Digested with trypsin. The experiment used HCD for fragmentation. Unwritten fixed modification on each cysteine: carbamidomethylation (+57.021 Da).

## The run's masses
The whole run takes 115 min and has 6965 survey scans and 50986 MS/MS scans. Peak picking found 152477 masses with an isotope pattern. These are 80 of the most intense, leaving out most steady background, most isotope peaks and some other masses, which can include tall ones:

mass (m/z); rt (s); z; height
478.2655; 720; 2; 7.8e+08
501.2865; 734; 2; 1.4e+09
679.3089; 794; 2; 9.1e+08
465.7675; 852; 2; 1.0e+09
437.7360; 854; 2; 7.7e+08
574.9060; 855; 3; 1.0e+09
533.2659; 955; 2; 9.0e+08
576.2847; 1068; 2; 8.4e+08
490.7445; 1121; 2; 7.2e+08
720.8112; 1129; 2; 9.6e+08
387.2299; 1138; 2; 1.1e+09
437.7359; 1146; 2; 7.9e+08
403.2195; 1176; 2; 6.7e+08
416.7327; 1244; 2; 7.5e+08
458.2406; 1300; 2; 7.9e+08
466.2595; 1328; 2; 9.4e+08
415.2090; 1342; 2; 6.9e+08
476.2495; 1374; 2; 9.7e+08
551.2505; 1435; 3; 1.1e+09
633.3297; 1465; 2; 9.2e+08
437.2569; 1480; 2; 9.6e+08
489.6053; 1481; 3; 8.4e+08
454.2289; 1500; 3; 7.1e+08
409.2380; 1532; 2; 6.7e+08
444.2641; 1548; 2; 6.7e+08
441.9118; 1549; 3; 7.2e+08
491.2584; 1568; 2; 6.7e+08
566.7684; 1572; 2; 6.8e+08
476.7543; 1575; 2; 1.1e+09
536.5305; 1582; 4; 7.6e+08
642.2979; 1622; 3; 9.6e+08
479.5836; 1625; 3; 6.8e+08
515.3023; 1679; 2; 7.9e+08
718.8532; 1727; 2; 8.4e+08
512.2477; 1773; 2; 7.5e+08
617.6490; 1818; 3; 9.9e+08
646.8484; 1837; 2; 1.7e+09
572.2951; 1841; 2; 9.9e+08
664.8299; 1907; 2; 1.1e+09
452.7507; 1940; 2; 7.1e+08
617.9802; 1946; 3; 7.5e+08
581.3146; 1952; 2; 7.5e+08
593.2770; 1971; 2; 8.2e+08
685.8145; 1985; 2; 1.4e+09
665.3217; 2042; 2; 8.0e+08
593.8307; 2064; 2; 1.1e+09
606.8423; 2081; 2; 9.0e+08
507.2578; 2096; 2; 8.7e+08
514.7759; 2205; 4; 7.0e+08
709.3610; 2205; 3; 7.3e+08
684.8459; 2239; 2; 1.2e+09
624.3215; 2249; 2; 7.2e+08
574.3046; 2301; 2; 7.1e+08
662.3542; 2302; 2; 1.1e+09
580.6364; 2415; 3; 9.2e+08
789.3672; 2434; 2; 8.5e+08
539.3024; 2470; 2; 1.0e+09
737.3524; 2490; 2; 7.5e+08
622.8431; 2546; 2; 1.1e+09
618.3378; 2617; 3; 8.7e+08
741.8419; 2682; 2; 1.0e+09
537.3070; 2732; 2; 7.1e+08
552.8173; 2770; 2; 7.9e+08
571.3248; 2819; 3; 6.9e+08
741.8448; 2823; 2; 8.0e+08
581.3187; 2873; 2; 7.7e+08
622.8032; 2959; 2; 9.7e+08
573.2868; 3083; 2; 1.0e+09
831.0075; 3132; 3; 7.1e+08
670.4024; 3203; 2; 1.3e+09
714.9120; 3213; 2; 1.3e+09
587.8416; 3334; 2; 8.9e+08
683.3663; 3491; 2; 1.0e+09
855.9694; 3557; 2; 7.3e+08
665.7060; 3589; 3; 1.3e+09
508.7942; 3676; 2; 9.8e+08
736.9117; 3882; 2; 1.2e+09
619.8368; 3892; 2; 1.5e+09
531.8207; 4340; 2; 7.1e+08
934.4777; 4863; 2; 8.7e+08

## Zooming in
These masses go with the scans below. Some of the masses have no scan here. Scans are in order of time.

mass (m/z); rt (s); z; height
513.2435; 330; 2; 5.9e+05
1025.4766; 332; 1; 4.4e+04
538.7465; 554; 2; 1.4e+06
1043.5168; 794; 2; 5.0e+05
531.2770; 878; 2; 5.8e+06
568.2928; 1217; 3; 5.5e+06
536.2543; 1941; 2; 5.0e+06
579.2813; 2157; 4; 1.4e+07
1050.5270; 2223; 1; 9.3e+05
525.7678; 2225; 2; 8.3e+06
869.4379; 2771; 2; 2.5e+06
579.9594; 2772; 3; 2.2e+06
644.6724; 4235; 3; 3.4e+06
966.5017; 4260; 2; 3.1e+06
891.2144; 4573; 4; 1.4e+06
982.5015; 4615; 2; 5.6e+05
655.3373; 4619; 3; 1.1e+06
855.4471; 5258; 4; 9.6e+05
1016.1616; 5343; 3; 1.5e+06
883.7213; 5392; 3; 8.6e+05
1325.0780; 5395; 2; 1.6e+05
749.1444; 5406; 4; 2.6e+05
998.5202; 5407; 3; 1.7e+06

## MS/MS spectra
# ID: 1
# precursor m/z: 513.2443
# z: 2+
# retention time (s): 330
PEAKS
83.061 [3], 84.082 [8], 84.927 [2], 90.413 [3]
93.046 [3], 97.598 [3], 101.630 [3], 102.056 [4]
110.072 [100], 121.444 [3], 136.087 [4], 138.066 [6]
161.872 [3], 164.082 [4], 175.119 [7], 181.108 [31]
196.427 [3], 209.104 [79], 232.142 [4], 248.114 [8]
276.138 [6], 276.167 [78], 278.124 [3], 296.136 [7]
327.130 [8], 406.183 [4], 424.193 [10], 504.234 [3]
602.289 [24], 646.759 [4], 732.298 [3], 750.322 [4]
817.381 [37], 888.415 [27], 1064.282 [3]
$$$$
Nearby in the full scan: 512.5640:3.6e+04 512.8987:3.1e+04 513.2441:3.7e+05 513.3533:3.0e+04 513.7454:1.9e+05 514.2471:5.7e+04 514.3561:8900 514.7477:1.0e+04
Ions assigned:
| m/z | ion |
|---|---|
| 175.119 | y1 +R |
| 276.167 | y2 +T |
| 602.289 | y6 |
| 817.381 | y8 +SQ |
| 888.415 | y9 +A |
| 209.104 | b2 +HA |
| 296.136 | b3 +S |
| 424.193 | b4 +Q |
| 750.322 | b8 |
| 278.124 | b3-H2O |
| 406.183 | b4-H2O |
| 181.108 | a2 |
| 504.234 | prec-H2O(2+) |
| 327.130 | internal-PGGD |
| 110.072 | imm. H |
Putative IDs:
  HASQPGGDTR - confident, 99%

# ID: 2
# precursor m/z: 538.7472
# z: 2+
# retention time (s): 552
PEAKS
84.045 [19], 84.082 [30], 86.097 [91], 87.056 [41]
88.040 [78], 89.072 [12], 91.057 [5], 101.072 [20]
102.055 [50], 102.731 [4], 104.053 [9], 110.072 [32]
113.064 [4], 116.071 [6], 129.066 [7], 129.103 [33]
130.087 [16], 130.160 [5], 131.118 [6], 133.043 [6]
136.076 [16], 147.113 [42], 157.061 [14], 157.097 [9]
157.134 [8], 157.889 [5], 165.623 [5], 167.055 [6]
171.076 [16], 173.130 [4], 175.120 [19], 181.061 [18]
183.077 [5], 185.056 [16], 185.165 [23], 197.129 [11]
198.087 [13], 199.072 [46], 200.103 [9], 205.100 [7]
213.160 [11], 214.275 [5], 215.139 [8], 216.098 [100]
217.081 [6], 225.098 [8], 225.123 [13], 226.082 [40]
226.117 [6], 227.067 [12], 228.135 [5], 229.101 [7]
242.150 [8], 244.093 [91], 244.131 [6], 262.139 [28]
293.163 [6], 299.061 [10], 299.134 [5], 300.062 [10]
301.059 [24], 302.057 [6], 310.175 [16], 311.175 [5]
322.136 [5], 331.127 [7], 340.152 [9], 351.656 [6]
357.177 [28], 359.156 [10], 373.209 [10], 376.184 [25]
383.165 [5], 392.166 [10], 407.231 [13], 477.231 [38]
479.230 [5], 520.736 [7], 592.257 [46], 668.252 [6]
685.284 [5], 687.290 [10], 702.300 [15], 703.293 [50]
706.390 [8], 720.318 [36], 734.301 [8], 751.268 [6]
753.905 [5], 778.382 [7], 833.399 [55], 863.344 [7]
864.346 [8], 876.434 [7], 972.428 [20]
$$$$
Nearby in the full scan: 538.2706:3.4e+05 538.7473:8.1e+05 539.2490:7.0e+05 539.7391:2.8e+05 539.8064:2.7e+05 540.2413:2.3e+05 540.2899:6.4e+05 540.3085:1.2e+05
Ions assigned:
| m/z | ion |
|---|---|
| 147.113 | y1 +K |
| 262.139 | y2 +D |
| 376.184 | y3 +N |
| 477.231 | y4 +T |
| 592.257 | y5 +D |
| 720.318 | y6 +Q |
| 833.399 | y7 +L |
| 244.093 | b2 +NE |
| 357.177 | b3 +L |
| 129.103 | y1-H2O |
| 130.087 | y1-NH3 |
| 244.131 | y2-H2O |
| 359.156 | y3-NH3 |
| 702.300 | y6-H2O |
| 703.293 | y6-NH3 |
| 351.656 | y6-H2O(2+) |
| 226.082 | b2-H2O |
| 227.067 | b2-NH3 |
| 340.152 | b3-NH3 |
| 87.056 | a1 |
| 216.098 | a2 |
| 199.072 | internal-DT-H2O |
| 217.081 | internal-DT |
| 242.150 | internal-LQ |
| 331.127 | internal-DTN |
| 84.045 | imm. E-H2O |
| 84.082 | imm. K-NH3 |
| 86.097 | imm. L/I |
| 88.040 | imm. D |
| 101.072 | imm. Q |
| 102.055 | imm. E |
Putative IDs:
  NELQDTNDK - confident, 99%

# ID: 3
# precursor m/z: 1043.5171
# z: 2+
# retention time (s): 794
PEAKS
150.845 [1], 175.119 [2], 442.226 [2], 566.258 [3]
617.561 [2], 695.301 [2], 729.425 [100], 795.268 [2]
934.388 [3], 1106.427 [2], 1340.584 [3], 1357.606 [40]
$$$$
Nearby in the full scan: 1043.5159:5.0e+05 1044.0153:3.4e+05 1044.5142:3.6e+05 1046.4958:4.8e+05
Ions assigned: no assignments
Putative IDs: no confident match

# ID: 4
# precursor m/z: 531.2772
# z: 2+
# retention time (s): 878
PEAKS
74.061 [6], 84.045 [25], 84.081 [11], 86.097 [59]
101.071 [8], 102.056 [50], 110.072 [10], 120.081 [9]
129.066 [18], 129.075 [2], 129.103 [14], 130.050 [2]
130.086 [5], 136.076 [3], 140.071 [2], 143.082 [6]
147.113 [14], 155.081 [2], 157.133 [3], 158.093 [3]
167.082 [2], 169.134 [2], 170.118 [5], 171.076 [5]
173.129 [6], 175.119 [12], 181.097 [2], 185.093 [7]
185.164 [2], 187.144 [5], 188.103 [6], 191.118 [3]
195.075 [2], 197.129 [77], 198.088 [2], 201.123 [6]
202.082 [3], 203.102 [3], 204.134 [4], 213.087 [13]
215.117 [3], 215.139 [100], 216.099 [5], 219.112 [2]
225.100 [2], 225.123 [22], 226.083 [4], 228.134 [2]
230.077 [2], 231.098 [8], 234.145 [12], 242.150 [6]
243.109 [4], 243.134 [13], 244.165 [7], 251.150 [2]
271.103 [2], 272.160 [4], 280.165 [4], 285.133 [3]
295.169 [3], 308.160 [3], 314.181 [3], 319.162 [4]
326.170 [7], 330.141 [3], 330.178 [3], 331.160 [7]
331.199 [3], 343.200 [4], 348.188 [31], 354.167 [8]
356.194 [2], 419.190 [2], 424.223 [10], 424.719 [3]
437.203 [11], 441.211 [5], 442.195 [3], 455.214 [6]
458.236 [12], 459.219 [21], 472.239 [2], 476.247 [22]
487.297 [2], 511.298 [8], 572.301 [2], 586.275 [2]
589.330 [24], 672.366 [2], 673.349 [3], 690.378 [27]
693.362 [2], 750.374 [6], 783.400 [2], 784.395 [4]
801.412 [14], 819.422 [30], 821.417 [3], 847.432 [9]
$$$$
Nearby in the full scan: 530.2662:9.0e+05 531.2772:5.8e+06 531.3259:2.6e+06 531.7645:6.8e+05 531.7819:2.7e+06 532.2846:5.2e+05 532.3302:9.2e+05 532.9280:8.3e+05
Ions assigned:
| m/z | ion |
|---|---|
| 147.113 | y1 +K |
| 234.145 | y2 +S |
| 348.188 | y3 +N |
| 476.247 | y4 +Q |
| 589.330 | y5 +L |
| 295.169 | y5(2+) |
| 690.378 | y6 +T |
| 819.422 | y7 +E |
| 243.134 | b2 +EI |
| 129.103 | y1-H2O |
| 130.086 | y1-NH3 |
| 330.178 | y3-H2O |
| 331.160 | y3-NH3 |
| 458.236 | y4-H2O |
| 459.219 | y4-NH3 |
| 572.301 | y5-NH3 |
| 672.366 | y6-H2O |
| 673.349 | y6-NH3 |
| 801.412 | y7-H2O |
| 225.123 | b2-H2O |
| 354.167 | b3-H2O |
| 455.214 | b4-H2O |
| 102.056 | a1 |
| 215.139 | a2 |
| 202.082 | internal-NS |
| 203.102 | internal-ET-CO |
| 213.087 | internal-ET-H2O |
| 231.098 | internal-ET |
| 242.150 | internal-LQ |
| 243.109 | internal-QN |
| 330.141 | internal-QNS |
| 343.200 | internal-TLQ |
| 356.194 | internal-LQN |
| 472.239 | internal-ETLQ |
| 74.061 | imm. T |
| 84.045 | imm. E-H2O |
| 84.081 | imm. K-NH3 |
| 86.097 | imm. L/I |
| 101.071 | imm. Q |
Putative IDs:
  EIETLQNSK - confident, 99%
Likely interfering peptide: NTPGFSQSPK, charge 2, m/z 531.77; its peaks: b2 216.099, y2 244.165, y3 331.199, y6 693.362, y7 750.374, y8 847.432

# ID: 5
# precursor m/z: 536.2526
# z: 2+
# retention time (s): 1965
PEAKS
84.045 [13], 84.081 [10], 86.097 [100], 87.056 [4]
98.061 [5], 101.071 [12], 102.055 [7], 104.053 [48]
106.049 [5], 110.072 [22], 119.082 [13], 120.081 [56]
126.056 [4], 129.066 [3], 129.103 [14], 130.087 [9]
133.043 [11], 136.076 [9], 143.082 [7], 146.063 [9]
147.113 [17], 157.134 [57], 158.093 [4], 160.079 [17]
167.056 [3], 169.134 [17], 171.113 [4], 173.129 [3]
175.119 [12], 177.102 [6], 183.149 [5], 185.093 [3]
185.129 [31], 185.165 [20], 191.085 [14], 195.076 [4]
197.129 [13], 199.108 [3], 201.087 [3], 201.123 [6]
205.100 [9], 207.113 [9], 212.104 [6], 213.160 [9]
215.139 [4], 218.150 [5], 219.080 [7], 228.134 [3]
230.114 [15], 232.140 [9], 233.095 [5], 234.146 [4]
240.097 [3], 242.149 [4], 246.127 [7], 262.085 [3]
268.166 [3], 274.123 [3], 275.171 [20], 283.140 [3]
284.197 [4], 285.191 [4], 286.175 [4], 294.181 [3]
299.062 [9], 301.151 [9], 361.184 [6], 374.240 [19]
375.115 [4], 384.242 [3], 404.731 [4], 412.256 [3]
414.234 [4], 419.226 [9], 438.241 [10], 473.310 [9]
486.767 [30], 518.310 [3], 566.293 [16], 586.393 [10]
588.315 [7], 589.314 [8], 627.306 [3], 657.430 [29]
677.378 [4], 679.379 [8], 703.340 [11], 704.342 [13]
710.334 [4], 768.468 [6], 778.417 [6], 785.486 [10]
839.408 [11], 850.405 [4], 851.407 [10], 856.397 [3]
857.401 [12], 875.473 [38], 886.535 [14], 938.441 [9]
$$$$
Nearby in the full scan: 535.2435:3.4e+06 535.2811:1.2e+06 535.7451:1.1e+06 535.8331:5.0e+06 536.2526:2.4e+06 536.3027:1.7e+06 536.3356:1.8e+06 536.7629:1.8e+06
Ions assigned:
| m/z | ion |
|---|---|
| 147.113 | y1 +K |
| 234.146 | y2 +S |
| 419.226 | y5 +GGA |
| 566.293 | y6 +F |
| 679.379 | y7 +L |
| 839.408 | y8 +C |
| 233.095 | b2 +MT |
| 129.103 | y1-H2O |
| 130.087 | y1-NH3 |
| 375.115 | b3-H2O |
| 205.100 | a2 |
| 84.081 | imm. K-NH3 |
| 86.097 | imm. L/I |
| 104.053 | imm. M |
| 120.081 | imm. F |
| 133.043 | imm. C(cam) |
Putative IDs:
  MTCLFGGASK - confident, 99%
Likely interfering peptide: ALTQALVVGAK, charge 2, m/z 535.83; its peaks: b2 185.129, y2 218.150, y3 275.171, b3 286.175, y4 374.240, b4 414.234, y5 473.310, y6 586.393, y7 657.430, y8 785.486, y9 886.535

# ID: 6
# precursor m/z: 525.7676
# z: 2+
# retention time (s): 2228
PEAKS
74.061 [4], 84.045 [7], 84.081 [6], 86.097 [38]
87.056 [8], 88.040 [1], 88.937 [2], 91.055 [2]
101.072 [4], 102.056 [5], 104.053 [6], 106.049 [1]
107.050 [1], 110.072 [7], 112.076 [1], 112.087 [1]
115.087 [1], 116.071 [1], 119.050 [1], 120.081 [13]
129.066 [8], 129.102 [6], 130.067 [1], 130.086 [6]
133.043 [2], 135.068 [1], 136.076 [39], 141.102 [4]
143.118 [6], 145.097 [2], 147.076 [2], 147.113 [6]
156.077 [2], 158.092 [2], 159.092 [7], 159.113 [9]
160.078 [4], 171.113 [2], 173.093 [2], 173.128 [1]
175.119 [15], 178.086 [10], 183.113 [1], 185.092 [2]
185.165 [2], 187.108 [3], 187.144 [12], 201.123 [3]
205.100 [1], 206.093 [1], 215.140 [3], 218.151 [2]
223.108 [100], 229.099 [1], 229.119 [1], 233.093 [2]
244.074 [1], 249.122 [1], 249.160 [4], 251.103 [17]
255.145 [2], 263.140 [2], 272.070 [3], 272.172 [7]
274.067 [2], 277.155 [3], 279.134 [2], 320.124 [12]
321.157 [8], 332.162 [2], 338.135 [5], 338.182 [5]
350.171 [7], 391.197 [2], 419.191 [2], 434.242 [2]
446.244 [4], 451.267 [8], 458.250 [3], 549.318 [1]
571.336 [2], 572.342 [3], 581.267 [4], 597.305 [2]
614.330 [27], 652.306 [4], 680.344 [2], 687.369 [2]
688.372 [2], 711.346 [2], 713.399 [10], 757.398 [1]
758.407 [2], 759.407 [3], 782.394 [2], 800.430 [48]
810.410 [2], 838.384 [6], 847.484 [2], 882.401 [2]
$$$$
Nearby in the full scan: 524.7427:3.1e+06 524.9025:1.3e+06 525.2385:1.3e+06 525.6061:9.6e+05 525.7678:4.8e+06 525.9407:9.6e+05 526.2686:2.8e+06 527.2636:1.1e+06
Ions assigned:
| m/z | ion |
|---|---|
| 175.119 | y1 +R |
| 338.182 | y2 +Y |
| 451.267 | y3 +I |
| 614.330 | y4 +Y |
| 713.399 | y5 +V |
| 800.430 | y6 +S |
| 251.103 | b2 +SY |
| 338.135 | b3 +S |
| 158.092 | y1-NH3 |
| 321.157 | y2-NH3 |
| 434.242 | y3-NH3 |
| 597.305 | y4-NH3 |
| 233.093 | b2-H2O |
| 320.124 | b3-H2O |
| 419.191 | b4-H2O |
| 223.108 | a2 |
| 159.113 | internal-SV-CO |
| 187.108 | internal-SV |
| 249.160 | internal-YI-CO |
| 263.140 | internal-VY |
| 277.155 | internal-YI |
| 332.162 | internal-YSV-H2O |
| 350.171 | internal-YSV |
| 86.097 | imm. L/I |
| 112.087 | imm. R-NH3 |
| 136.076 | imm. Y |
Putative IDs:
  SYSVYIYR - confident, 99%

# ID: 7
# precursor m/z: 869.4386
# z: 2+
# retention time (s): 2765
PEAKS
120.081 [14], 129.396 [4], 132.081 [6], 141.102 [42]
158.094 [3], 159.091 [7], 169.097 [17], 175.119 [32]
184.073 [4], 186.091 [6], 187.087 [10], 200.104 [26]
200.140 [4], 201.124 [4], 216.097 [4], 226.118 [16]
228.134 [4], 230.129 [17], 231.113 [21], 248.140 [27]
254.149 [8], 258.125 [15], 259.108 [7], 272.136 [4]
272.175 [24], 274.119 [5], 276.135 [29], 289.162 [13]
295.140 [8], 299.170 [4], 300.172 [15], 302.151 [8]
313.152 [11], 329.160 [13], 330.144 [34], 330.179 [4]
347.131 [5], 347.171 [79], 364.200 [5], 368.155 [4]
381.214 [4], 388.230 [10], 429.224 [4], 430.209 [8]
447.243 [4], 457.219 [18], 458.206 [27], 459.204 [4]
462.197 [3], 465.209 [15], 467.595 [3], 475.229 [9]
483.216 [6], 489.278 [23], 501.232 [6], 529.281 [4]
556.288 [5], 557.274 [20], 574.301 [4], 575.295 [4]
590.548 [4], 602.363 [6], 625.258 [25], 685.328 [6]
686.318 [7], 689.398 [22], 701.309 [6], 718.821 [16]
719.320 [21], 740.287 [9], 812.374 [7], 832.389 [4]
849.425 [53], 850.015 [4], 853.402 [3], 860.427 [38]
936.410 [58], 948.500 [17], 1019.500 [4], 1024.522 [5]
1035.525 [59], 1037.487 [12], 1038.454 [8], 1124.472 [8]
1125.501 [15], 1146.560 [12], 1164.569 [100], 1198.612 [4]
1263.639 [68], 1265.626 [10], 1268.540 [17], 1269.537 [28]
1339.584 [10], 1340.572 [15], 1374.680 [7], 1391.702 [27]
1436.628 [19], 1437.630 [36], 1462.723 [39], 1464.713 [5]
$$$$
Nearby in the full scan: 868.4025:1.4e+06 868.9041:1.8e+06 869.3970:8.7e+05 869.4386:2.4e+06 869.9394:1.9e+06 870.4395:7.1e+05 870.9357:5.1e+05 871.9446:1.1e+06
Ions assigned:
| m/z | ion |
|---|---|
| 175.119 | y1 +R |
| 289.162 | y2 +N |
| 388.230 | y3 +V |
| 489.278 | y4 +T |
| 602.363 | y5 +L |
| 689.398 | y6 +S |
| 849.425 | y7 +C |
| 948.500 | y8 +V |
| 1035.525 | y9 +S |
| 1164.569 | y10 +E |
| 1263.639 | y11 +V |
| 1391.702 | y12 +Q |
| 1462.723 | y13 +A |
| 276.135 | b2 +QF |
| 347.171 | b3 +A |
| 475.229 | b4 +Q |
| 574.301 | b5 +V |
| 158.094 | y1-NH3 |
| 272.136 | y2-NH3 |
| 832.389 | y7-NH3 |
| 1146.560 | y10-H2O |
| 1374.680 | y12-NH3 |
| 258.125 | b2-H2O |
| 259.108 | b2-NH3 |
| 329.160 | b3-H2O |
| 330.144 | b3-NH3 |
| 457.219 | b4-H2O |
| 458.206 | b4-NH3 |
| 556.288 | b5-H2O |
| 557.274 | b5-NH3 |
| 685.328 | b6-H2O |
| 686.318 | b6-NH3 |
| 248.140 | a2 |
| 860.427 | prec-H2O(2+) |
| 200.104 | internal-AQ |
| 200.140 | internal-QV-CO |
| 201.124 | internal-SL |
| 228.134 | internal-QV |
| 299.170 | internal-AQV |
| 120.081 | imm. F |
Putative IDs:
  QFAQVESVCSLTVNR - confident, 99%
Likely interfering peptide: LWPAGSSTPVDYDGDR, charge 2, m/z 868.40; its peaks: b2 300.172, y4 462.197, y5 625.258, y6 740.287, y8 936.410, y12 1268.540, y13 1339.584, y14 1436.628

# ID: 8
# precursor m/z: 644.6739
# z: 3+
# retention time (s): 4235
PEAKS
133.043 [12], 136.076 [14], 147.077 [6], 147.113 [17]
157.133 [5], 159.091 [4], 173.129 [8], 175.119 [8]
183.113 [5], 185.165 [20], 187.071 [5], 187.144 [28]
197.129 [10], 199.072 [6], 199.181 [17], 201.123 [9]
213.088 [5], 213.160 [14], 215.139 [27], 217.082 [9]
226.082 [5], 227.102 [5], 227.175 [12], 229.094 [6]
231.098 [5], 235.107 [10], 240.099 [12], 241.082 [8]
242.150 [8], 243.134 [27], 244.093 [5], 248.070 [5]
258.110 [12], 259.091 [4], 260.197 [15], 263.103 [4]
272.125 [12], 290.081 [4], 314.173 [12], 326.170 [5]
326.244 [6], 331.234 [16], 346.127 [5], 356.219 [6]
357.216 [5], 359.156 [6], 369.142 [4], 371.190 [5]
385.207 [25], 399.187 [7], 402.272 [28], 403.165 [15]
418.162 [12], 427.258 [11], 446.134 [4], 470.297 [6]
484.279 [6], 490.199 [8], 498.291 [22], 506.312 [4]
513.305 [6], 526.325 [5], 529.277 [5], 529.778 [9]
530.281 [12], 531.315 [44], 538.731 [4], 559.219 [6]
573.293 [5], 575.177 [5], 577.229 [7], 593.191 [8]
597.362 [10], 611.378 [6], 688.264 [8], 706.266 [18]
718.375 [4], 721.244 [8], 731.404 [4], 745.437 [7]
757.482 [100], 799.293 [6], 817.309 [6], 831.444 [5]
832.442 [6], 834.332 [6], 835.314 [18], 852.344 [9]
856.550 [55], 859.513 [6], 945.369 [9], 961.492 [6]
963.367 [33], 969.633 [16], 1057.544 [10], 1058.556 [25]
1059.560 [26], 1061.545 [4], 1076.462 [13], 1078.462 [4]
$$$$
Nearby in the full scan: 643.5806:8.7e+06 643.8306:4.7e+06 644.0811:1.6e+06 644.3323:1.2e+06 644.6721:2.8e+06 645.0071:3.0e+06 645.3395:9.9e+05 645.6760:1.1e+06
Ions assigned:
| m/z | ion |
|---|---|
| 147.113 | y1 +K |
| 260.197 | y2 +L |
| 331.234 | y3 +A |
| 402.272 | y4 +A |
| 531.315 | y5 +E |
| 757.482 | y7 +LI |
| 856.550 | y8 +V |
| 969.633 | y9 +L |
| 243.134 | b2 +LE |
| 403.165 | b3 +C |
| 490.199 | b4 +S |
| 577.229 | b5 +S |
| 706.266 | b6 +E |
| 835.314 | b7 +E |
| 963.367 | b8 +Q |
| 1076.462 | b9 +L |
| 513.305 | y5-H2O |
| 559.219 | b5-H2O |
| 688.264 | b6-H2O |
| 817.309 | b7-H2O |
| 945.369 | b8-H2O |
| 215.139 | a2 |
| 185.165 | internal-LV-CO |
| 199.072 | internal-SE-H2O |
| 199.181 | internal-LI-CO |
| 213.160 | internal-LV |
| 217.082 | internal-SE |
| 227.175 | internal-LI |
| 231.098 | internal-EE-CO |
| 240.099 | internal-EQ-H2O |
| 241.082 | internal-EE-H2O |
| 242.150 | internal-QL |
| 248.070 | internal-CS |
| 258.110 | internal-EQ |
| 259.091 | internal-EE |
| 272.125 | internal-EAA |
| 290.081 | internal-EC |
| 314.173 | internal-IEA |
| 326.244 | internal-LVL |
| 346.127 | internal-SEE |
| 356.219 | internal-LIE |
| 371.190 | internal-EQL |
| 385.207 | internal-IEAA |
| 427.258 | internal-LIEA |
| 133.043 | imm. C(cam) |
Putative IDs:
  LECSSEEQLVLIEAALK - confident, 99%

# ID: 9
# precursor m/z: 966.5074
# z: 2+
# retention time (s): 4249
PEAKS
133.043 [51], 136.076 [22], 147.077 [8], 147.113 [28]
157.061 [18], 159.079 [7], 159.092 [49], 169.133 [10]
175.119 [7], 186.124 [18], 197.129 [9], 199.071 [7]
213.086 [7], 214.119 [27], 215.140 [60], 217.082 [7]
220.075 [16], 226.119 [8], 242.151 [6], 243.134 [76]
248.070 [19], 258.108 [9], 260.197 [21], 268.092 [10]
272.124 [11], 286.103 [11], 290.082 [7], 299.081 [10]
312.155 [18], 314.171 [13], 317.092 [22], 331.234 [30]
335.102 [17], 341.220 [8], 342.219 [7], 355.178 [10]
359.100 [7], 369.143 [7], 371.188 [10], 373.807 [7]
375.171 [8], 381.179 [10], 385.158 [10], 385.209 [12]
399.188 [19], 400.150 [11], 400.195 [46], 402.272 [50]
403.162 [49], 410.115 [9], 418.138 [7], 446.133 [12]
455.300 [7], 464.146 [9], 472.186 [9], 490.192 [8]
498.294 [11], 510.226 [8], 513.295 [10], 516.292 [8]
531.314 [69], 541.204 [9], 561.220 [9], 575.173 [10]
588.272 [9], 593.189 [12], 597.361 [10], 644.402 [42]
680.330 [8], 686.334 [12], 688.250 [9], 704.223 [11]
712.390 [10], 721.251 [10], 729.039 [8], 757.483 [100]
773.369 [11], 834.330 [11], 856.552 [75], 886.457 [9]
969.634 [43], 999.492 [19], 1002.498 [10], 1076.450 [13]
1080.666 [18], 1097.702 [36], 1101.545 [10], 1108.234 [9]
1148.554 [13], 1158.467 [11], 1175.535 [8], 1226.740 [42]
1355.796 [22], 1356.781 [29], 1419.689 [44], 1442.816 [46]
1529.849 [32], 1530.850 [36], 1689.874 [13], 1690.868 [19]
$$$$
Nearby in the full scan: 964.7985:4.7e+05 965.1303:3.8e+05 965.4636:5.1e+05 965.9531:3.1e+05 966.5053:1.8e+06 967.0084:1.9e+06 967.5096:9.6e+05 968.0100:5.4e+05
The same neutral mass as scan 8, at another charge and at about the same time. The peaks in common include that scan's y1, y2, y3, y4, y5, y7, y8 and y9.
Ions assigned:
| m/z | ion |
|---|---|
| 147.113 | y1 +K |
| 260.197 | y2 +L |
| 331.234 | y3 +A |
| 402.272 | y4 +A |
| 531.314 | y5 +E |
| 644.402 | y6 +I |
| 757.483 | y7 +L |
| 856.552 | y8 +V |
| 969.634 | y9 +L |
| 1097.702 | y10 +Q |
| 1226.740 | y11 +E |
| 1355.796 | y12 +E |
| 1442.816 | y13 +S |
| 1529.849 | y14 +S |
| 1689.874 | y15 +C |
| 243.134 | b2 +LE |
| 403.162 | b3 +C |
| 490.192 | b4 +S |
| 1076.450 | b9 |
| 1175.535 | b10 +V |
| 1080.666 | y10-NH3 |
| 385.158 | b3-H2O |
| 472.186 | b4-H2O |
| 215.140 | a2 |
| 375.171 | a3 |
| 199.071 | internal-SE-H2O |
| 217.082 | internal-SE |
| 220.075 | internal-CS-CO |
| 242.151 | internal-QL |
| 248.070 | internal-CS |
| 258.108 | internal-EQ |
| 272.124 | internal-EAA |
| 290.082 | internal-EC |
| 314.171 | internal-IEA |
| 317.092 | internal-CSS-H2O |
| 335.102 | internal-CSS |
| 341.220 | internal-QLV |
| 385.209 | internal-IEAA |
| 464.146 | internal-ECSS |
| 133.043 | imm. C(cam) |
| 1530.850 | y14+i |
| 1690.868 | y15+i |
Putative IDs:
  LECSSEEQLVLIEAALK - confident, 99%

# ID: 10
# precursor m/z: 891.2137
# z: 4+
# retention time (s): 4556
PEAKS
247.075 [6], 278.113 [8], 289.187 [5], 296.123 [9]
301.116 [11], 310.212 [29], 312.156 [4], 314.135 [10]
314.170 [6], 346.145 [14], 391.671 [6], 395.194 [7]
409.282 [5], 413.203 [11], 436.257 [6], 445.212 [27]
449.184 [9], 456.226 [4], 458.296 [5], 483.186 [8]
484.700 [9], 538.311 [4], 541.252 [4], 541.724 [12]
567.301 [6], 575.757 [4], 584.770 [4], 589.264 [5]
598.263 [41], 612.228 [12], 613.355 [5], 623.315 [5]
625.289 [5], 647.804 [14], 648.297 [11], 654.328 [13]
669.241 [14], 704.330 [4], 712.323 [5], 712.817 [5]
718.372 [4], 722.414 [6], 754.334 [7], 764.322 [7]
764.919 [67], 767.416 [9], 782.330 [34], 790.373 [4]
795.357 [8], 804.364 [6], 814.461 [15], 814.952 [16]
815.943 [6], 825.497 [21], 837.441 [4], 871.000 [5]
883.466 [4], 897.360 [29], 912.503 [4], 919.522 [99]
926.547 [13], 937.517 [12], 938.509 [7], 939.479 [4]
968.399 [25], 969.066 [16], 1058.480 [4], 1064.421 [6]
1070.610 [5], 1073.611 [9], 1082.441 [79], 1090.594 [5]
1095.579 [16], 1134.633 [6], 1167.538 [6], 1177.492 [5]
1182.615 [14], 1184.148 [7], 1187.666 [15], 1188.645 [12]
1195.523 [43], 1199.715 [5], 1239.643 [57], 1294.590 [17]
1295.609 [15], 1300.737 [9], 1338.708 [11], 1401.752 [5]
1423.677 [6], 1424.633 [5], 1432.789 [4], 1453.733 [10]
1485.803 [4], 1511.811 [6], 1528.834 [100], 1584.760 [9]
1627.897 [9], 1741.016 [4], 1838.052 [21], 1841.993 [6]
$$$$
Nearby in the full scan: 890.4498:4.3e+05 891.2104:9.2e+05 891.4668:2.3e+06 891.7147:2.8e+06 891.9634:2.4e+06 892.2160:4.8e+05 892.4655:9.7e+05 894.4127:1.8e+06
Ions assigned:
| m/z | ion |
|---|---|
| 458.296 | y4 |
| 825.497 | y7 +PNR |
| 926.547 | y8 +T |
| 1073.611 | y9 +F |
| 1187.666 | y10 +N |
| 1300.737 | y11 +L |
| 1528.834 | y13 +PM |
| 764.919 | y13(2+) |
| 1627.897 | y14 +V |
| 814.461 | y14(2+) |
| 1741.016 | y15 +L |
| 871.000 | y15(2+) |
| 1838.052 | y16 +P |
| 919.522 | y16(2+) |
| 613.355 | y16(3+) |
| 969.066 | y17(2+) +V |
| 1134.633 | y20(2+) +ETT |
| 1184.148 | y21(2+) +V |
| 483.186 | b4 |
| 612.228 | b5 +E |
| 669.241 | b6 +G |
| 782.330 | b7 +I |
| 391.671 | b7(2+) |
| 897.360 | b8 +D |
| 449.184 | b8(2+) |
| 968.399 | b9 +A |
| 484.700 | b9(2+) |
| 1082.441 | b10 +N |
| 541.724 | b10(2+) |
| 1195.523 | b11 +I |
| 598.263 | b11(2+) |
| 1294.590 | b12 +V |
| 647.804 | b12(2+) |
| 712.323 | b13(2+) +E |
| 1511.811 | y13-NH3 |
| 764.322 | b7-H2O |
| 1064.421 | b10-H2O |
| 589.264 | b11-H2O(2+) |
| 754.334 | b14-NH3(2+) |
| 804.364 | b15-H2O(2+) |
| 1167.538 | a11 |
| 301.116 | internal-DAN |
| 310.212 | internal-VPL |
| 409.282 | internal-VPLV |
| 456.226 | internal-PMLN |
| 538.311 | internal-PLVPM |
Putative IDs:
  HTDEEGIDANIVETTVPLVPMLNFTPNRPTIK - confident, 99%
Likely interfering peptide: VVMDVGSGTGILSMFAAK, charge 2, m/z 891.96; its peaks: y3 289.187, y4 436.257, b4 445.212, y5 567.301, y6 654.328, y7 767.416, y9 937.517, y12 1182.615, y13 1239.643, y14 1338.708, y15 1453.733

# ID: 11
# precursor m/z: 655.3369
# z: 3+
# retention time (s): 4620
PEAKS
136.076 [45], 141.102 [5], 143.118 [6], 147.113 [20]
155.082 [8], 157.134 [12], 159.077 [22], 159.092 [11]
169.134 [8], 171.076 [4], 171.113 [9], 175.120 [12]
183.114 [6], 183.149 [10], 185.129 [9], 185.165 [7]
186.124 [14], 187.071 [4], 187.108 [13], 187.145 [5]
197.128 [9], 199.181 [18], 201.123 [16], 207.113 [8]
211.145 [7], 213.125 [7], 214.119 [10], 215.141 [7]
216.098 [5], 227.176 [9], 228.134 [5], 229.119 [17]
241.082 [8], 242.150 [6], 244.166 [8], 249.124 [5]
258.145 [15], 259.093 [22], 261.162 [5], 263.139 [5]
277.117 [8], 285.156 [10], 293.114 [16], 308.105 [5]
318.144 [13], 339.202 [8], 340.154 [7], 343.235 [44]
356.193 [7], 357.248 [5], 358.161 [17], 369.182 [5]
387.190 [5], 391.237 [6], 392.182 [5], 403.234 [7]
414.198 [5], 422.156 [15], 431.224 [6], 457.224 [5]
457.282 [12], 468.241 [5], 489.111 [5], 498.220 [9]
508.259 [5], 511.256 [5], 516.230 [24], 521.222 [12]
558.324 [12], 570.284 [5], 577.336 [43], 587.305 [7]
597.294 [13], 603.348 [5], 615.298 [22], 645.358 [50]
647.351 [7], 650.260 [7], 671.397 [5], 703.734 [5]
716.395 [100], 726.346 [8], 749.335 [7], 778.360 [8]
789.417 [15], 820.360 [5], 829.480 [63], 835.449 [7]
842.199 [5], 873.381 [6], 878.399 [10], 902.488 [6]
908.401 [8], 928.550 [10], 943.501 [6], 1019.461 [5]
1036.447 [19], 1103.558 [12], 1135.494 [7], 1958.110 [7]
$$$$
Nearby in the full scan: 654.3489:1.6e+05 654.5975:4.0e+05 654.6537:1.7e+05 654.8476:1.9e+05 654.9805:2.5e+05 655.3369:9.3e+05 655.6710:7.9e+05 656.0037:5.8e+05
Ions assigned:
| m/z | ion |
|---|---|
| 147.113 | y1 +K |
| 343.235 | y3 +PV |
| 457.282 | y4 +N |
| 558.324 | y5 +T |
| 645.358 | y6 +S |
| 716.395 | y7 +A |
| 829.480 | y8 +L |
| 928.550 | y9 +V |
| 789.417 | y14(2+) |
| 159.077 | b2 +SA |
| 258.145 | b3 +V |
| 387.190 | b4 +E |
| 516.230 | b5 +E |
| 615.298 | b6 +V |
| 778.360 | b7 +Y |
| 1036.447 | b9 +EE |
| 369.182 | b4-H2O |
| 498.220 | b5-H2O |
| 597.294 | b6-H2O |
| 587.305 | a6 |
| 143.118 | internal-AV-CO |
| 157.134 | internal-LA-CO |
| 169.134 | internal-PV-CO |
| 171.113 | internal-AV |
| 185.129 | internal-LA |
| 197.128 | internal-PV |
| 201.123 | internal-VE-CO |
| 216.098 | internal-TN |
| 229.119 | internal-VE |
| 241.082 | internal-EE-H2O |
| 259.093 | internal-EE |
| 263.139 | internal-VY |
| 293.114 | internal-YE |
| 340.154 | internal-VEE-H2O |
| 358.161 | internal-VEE |
| 392.182 | internal-EVY |
| 422.156 | internal-YEE |
| 521.222 | internal-EEVY |
| 136.076 | imm. Y |
Putative IDs:
  SAVEEVYEEVLASTNPVK - confident, 99%

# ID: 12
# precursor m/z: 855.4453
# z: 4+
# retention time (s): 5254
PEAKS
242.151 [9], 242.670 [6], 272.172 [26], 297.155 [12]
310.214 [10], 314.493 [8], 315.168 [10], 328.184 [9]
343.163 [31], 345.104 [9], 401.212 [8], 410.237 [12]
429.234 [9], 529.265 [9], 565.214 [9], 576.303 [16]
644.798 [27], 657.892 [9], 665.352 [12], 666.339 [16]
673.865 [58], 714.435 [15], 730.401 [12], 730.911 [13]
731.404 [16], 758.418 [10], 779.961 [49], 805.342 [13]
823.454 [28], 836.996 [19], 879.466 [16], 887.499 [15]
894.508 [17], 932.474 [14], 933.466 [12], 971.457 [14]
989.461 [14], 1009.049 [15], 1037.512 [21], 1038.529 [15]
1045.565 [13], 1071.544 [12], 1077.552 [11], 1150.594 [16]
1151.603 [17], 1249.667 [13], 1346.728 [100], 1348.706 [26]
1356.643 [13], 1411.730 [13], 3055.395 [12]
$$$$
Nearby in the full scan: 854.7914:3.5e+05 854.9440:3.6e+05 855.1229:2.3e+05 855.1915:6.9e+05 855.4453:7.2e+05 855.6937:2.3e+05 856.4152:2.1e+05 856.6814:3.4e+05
Ions assigned:
| m/z | ion |
|---|---|
| 272.172 | y2 +PR |
| 401.212 | y3 +E |
| 529.265 | y4 +Q |
| 666.339 | y5 +H |
| 1037.512 | y9 |
| 1150.594 | y10 +L |
| 1249.667 | y11 +V |
| 1346.728 | y12 +P |
| 673.865 | y12(2+) |
| 730.401 | y13(2+) +L |
| 823.454 | y15(2+) +SV |
| 887.499 | y16(2+) +Q |
| 328.184 | b3 +VID |
| 429.234 | b4 +T |
| 805.342 | b7 +CSE |
| 989.461 | b9 +LA |
| 932.474 | y8-H2O |
| 933.466 | y8-NH3 |
| 665.352 | y12-NH3(2+) |
| 971.457 | b9-H2O |
| 242.151 | internal-LQ |
| 297.155 | internal-QSV-H2O |
| 310.214 | internal-VLP |
| 315.168 | internal-QSV |
| 1151.603 | y10+i |
Putative IDs:
  VIDTCSELANNAELLQSVLPVLSNGLHQEPR at M+2 - probable, 95%

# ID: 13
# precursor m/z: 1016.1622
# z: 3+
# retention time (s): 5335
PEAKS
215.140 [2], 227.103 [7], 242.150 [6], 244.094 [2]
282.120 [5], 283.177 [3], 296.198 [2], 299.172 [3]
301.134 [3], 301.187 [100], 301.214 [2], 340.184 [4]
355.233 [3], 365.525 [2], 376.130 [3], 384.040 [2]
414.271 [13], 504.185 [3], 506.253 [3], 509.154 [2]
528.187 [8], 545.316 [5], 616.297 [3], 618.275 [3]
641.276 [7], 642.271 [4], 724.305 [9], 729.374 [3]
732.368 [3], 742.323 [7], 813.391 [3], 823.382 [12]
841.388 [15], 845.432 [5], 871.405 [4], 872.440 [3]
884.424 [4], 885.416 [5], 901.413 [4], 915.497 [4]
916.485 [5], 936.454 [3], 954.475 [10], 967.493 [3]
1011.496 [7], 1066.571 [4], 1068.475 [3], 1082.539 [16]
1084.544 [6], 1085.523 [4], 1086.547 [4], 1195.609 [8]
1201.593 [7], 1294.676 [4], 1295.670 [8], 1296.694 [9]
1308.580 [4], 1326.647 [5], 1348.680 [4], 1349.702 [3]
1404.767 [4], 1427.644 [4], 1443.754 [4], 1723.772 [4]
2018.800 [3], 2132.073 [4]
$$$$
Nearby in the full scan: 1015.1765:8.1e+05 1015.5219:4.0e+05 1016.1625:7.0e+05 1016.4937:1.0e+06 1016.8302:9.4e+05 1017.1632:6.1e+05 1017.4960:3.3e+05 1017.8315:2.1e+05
Ions assigned:
| m/z | ion |
|---|---|
| 301.187 | y3 +PGK |
| 414.271 | y4 +I |
| 545.316 | y5 +M |
| 845.432 | y7 +NW |
| 916.485 | y8 +A |
| 1201.593 | y11 +GDL |
| 1348.680 | y12 +F |
| 1723.772 | y15 +CSQ |
| 282.120 | b3 +GSH |
| 528.187 | b5 +MD |
| 641.276 | b6 +I |
| 742.323 | b7 +T |
| 841.388 | b8 +V |
| 954.475 | b9 +L |
| 1011.496 | b10 +G |
| 506.253 | b10(2+) |
| 1082.539 | b11 +A |
| 1195.609 | b12 +L |
| 283.177 | y3-H2O |
| 724.305 | b7-H2O |
| 823.382 | b8-H2O |
| 936.454 | b9-H2O |
| 1308.580 | b24-NH3(2+) |
| 813.391 | a8 |
| 215.140 | internal-IT |
| 242.150 | internal-LQ |
| 299.172 | internal-LAN |
| 355.233 | internal-LGAL |
| 376.130 | internal-QCS |
| 504.185 | internal-QCSQ |
Putative IDs:
  GSHMDITVLGALQCSQFGDLANWMIPGK - confident, 99%

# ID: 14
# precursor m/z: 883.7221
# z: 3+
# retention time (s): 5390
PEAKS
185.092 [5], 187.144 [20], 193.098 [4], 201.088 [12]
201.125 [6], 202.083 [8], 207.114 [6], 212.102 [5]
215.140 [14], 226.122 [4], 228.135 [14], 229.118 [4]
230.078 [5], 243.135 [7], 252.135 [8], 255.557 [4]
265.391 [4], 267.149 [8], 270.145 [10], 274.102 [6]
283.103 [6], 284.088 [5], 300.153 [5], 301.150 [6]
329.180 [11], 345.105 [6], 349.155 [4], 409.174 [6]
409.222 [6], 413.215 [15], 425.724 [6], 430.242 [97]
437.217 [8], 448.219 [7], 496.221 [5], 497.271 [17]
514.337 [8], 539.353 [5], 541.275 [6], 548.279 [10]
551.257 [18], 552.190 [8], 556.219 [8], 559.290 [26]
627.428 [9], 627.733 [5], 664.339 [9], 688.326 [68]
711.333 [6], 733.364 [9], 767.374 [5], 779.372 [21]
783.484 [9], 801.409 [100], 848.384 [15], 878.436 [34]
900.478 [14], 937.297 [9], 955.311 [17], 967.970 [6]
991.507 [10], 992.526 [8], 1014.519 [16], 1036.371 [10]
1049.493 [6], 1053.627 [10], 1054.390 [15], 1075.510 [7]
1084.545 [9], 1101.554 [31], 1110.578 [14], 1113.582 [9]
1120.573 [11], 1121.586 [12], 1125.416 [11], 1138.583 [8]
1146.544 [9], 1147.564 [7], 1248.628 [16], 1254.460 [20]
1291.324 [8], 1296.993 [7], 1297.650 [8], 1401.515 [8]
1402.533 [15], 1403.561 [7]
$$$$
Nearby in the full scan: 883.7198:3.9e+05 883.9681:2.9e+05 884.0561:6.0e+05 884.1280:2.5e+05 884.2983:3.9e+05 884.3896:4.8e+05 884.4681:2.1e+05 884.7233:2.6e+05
Ions assigned:
| m/z | ion |
|---|---|
| 430.242 | y4 |
| 559.290 | y5 +E |
| 688.326 | y6 +E |
| 801.409 | y7 +L |
| 900.478 | y8 +V |
| 1014.519 | y9 +N |
| 1101.554 | y10 +S |
| 1248.628 | y11 +F |
| 1049.493 | y19(2+) |
| 274.102 | b3 +TDG |
| 552.190 | b5 +YD |
| 955.311 | b9 |
| 1054.390 | b10 +V |
| 1125.416 | b11 +A |
| 1254.460 | b12 +E |
| 1401.515 | b13 +F |
| 413.215 | y4-NH3 |
| 207.114 | y4-NH3(2+) |
| 541.275 | y5-H2O |
| 1084.545 | y10-NH3 |
| 937.297 | b9-H2O |
| 1036.371 | b10-H2O |
| 201.088 | internal-AE |
| 202.083 | internal-SN |
| 215.140 | internal-LE-CO |
| 243.135 | internal-LE |
| 300.153 | internal-VAE |
| 301.150 | internal-SNV |
| 448.219 | internal-FSNV |
| 496.221 | internal-FFSN |
Putative IDs:
  TDGYDCGDAVAEFFSNVLEEPGTR - confident, 99%

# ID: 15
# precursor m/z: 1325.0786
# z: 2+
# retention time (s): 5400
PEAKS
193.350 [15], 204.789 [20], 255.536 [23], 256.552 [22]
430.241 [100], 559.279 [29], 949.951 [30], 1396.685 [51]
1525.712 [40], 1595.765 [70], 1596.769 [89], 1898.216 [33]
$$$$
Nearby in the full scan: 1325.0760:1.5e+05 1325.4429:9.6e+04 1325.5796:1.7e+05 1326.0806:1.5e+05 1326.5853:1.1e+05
Ions assigned:
| m/z | ion |
|---|---|
| 430.241 | y4 |
| 559.279 | y5 +E |
| 1595.765 | y14 |
| 1596.769 | y14+i |
Putative IDs:
  TDGYDCGDAVAEFFSNVLEEPGTR - possible, 60%
  anything else - possible, 40%

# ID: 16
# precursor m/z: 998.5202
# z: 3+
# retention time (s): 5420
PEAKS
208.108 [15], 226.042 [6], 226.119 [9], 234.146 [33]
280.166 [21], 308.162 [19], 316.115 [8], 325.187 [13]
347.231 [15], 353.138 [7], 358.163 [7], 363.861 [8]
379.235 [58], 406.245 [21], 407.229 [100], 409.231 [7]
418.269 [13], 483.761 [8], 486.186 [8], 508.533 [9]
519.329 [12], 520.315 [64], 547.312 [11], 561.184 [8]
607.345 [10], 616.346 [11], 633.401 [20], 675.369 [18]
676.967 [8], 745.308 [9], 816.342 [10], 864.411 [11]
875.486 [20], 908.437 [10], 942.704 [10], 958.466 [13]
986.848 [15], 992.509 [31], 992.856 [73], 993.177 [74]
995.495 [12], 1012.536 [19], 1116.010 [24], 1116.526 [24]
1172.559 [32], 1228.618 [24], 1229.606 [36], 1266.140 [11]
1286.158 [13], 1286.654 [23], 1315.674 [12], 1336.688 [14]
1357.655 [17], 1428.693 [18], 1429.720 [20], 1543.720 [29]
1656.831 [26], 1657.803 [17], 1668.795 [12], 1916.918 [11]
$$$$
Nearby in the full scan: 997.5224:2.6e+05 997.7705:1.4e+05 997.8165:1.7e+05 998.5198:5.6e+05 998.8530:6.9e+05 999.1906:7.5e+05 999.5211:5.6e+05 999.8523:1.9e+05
Ions assigned:
| m/z | ion |
|---|---|
| 234.146 | y2 +SK |
| 347.231 | y3 +I |
| 418.269 | y4 +A |
| 547.312 | y5 +E |
| 675.369 | y6 +Q |
| 875.486 | y8 +TV |
| 1012.536 | y9 +H |
| 1228.618 | y11 +SE |
| 1357.655 | y12 +E |
| 1428.693 | y13 +A |
| 1543.720 | y14 +D |
| 1656.831 | y15 +L |
| 864.411 | y16(2+) +A |
| 958.466 | y18(2+) +TS |
| 1116.010 | y21(2+) +DEA |
| 1172.559 | y22(2+) +L |
| 226.119 | b2 +QP |
| 325.187 | b3 +V |
| 208.108 | b2-H2O |
| 308.162 | b3-NH3 |
| 406.245 | b4-H2O |
| 407.229 | b4-NH3 |
| 519.329 | b5-H2O |
| 520.315 | b5-NH3 |
| 633.401 | b6-NH3 |
| 992.509 | prec-H2O(3+) |
| 992.856 | prec-NH3(3+) |
| 316.115 | internal-DEA |
| 358.163 | internal-LDE |
Putative IDs:
  QPVVLLLDEATSALDAESEHTVQEAISK - confident, 99%

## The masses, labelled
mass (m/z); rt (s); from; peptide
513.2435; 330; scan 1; HASQPGGDTR
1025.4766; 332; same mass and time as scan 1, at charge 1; HASQPGGDTR
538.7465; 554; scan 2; NELQDTNDK
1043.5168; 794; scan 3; unlabelled
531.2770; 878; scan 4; EIETLQNSK
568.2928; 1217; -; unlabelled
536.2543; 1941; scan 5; MTCLFGGASK
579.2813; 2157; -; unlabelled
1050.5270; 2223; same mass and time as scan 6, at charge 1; SYSVYIYR
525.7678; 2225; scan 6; SYSVYIYR
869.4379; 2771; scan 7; QFAQVESVCSLTVNR
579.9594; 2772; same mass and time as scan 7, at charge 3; QFAQVESVCSLTVNR
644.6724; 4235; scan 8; LECSSEEQLVLIEAALK
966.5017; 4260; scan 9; LECSSEEQLVLIEAALK
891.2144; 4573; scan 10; HTDEEGIDANIVETTVPLVPMLNFTPNRPTIK
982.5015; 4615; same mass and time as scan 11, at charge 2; SAVEEVYEEVLASTNPVK
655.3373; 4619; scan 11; SAVEEVYEEVLASTNPVK
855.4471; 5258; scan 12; VIDTCSELANNAELLQSVLPVLSNGLHQEPR at M+2
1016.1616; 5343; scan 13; GSHMDITVLGALQCSQFGDLANWMIPGK
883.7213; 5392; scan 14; TDGYDCGDAVAEFFSNVLEEPGTR
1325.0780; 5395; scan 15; TDGYDCGDAVAEFFSNVLEEPGTR (uncertain)
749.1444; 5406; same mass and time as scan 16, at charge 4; QPVVLLLDEATSALDAESEHTVQEAISK
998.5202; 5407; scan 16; QPVVLLLDEATSALDAESEHTVQEAISK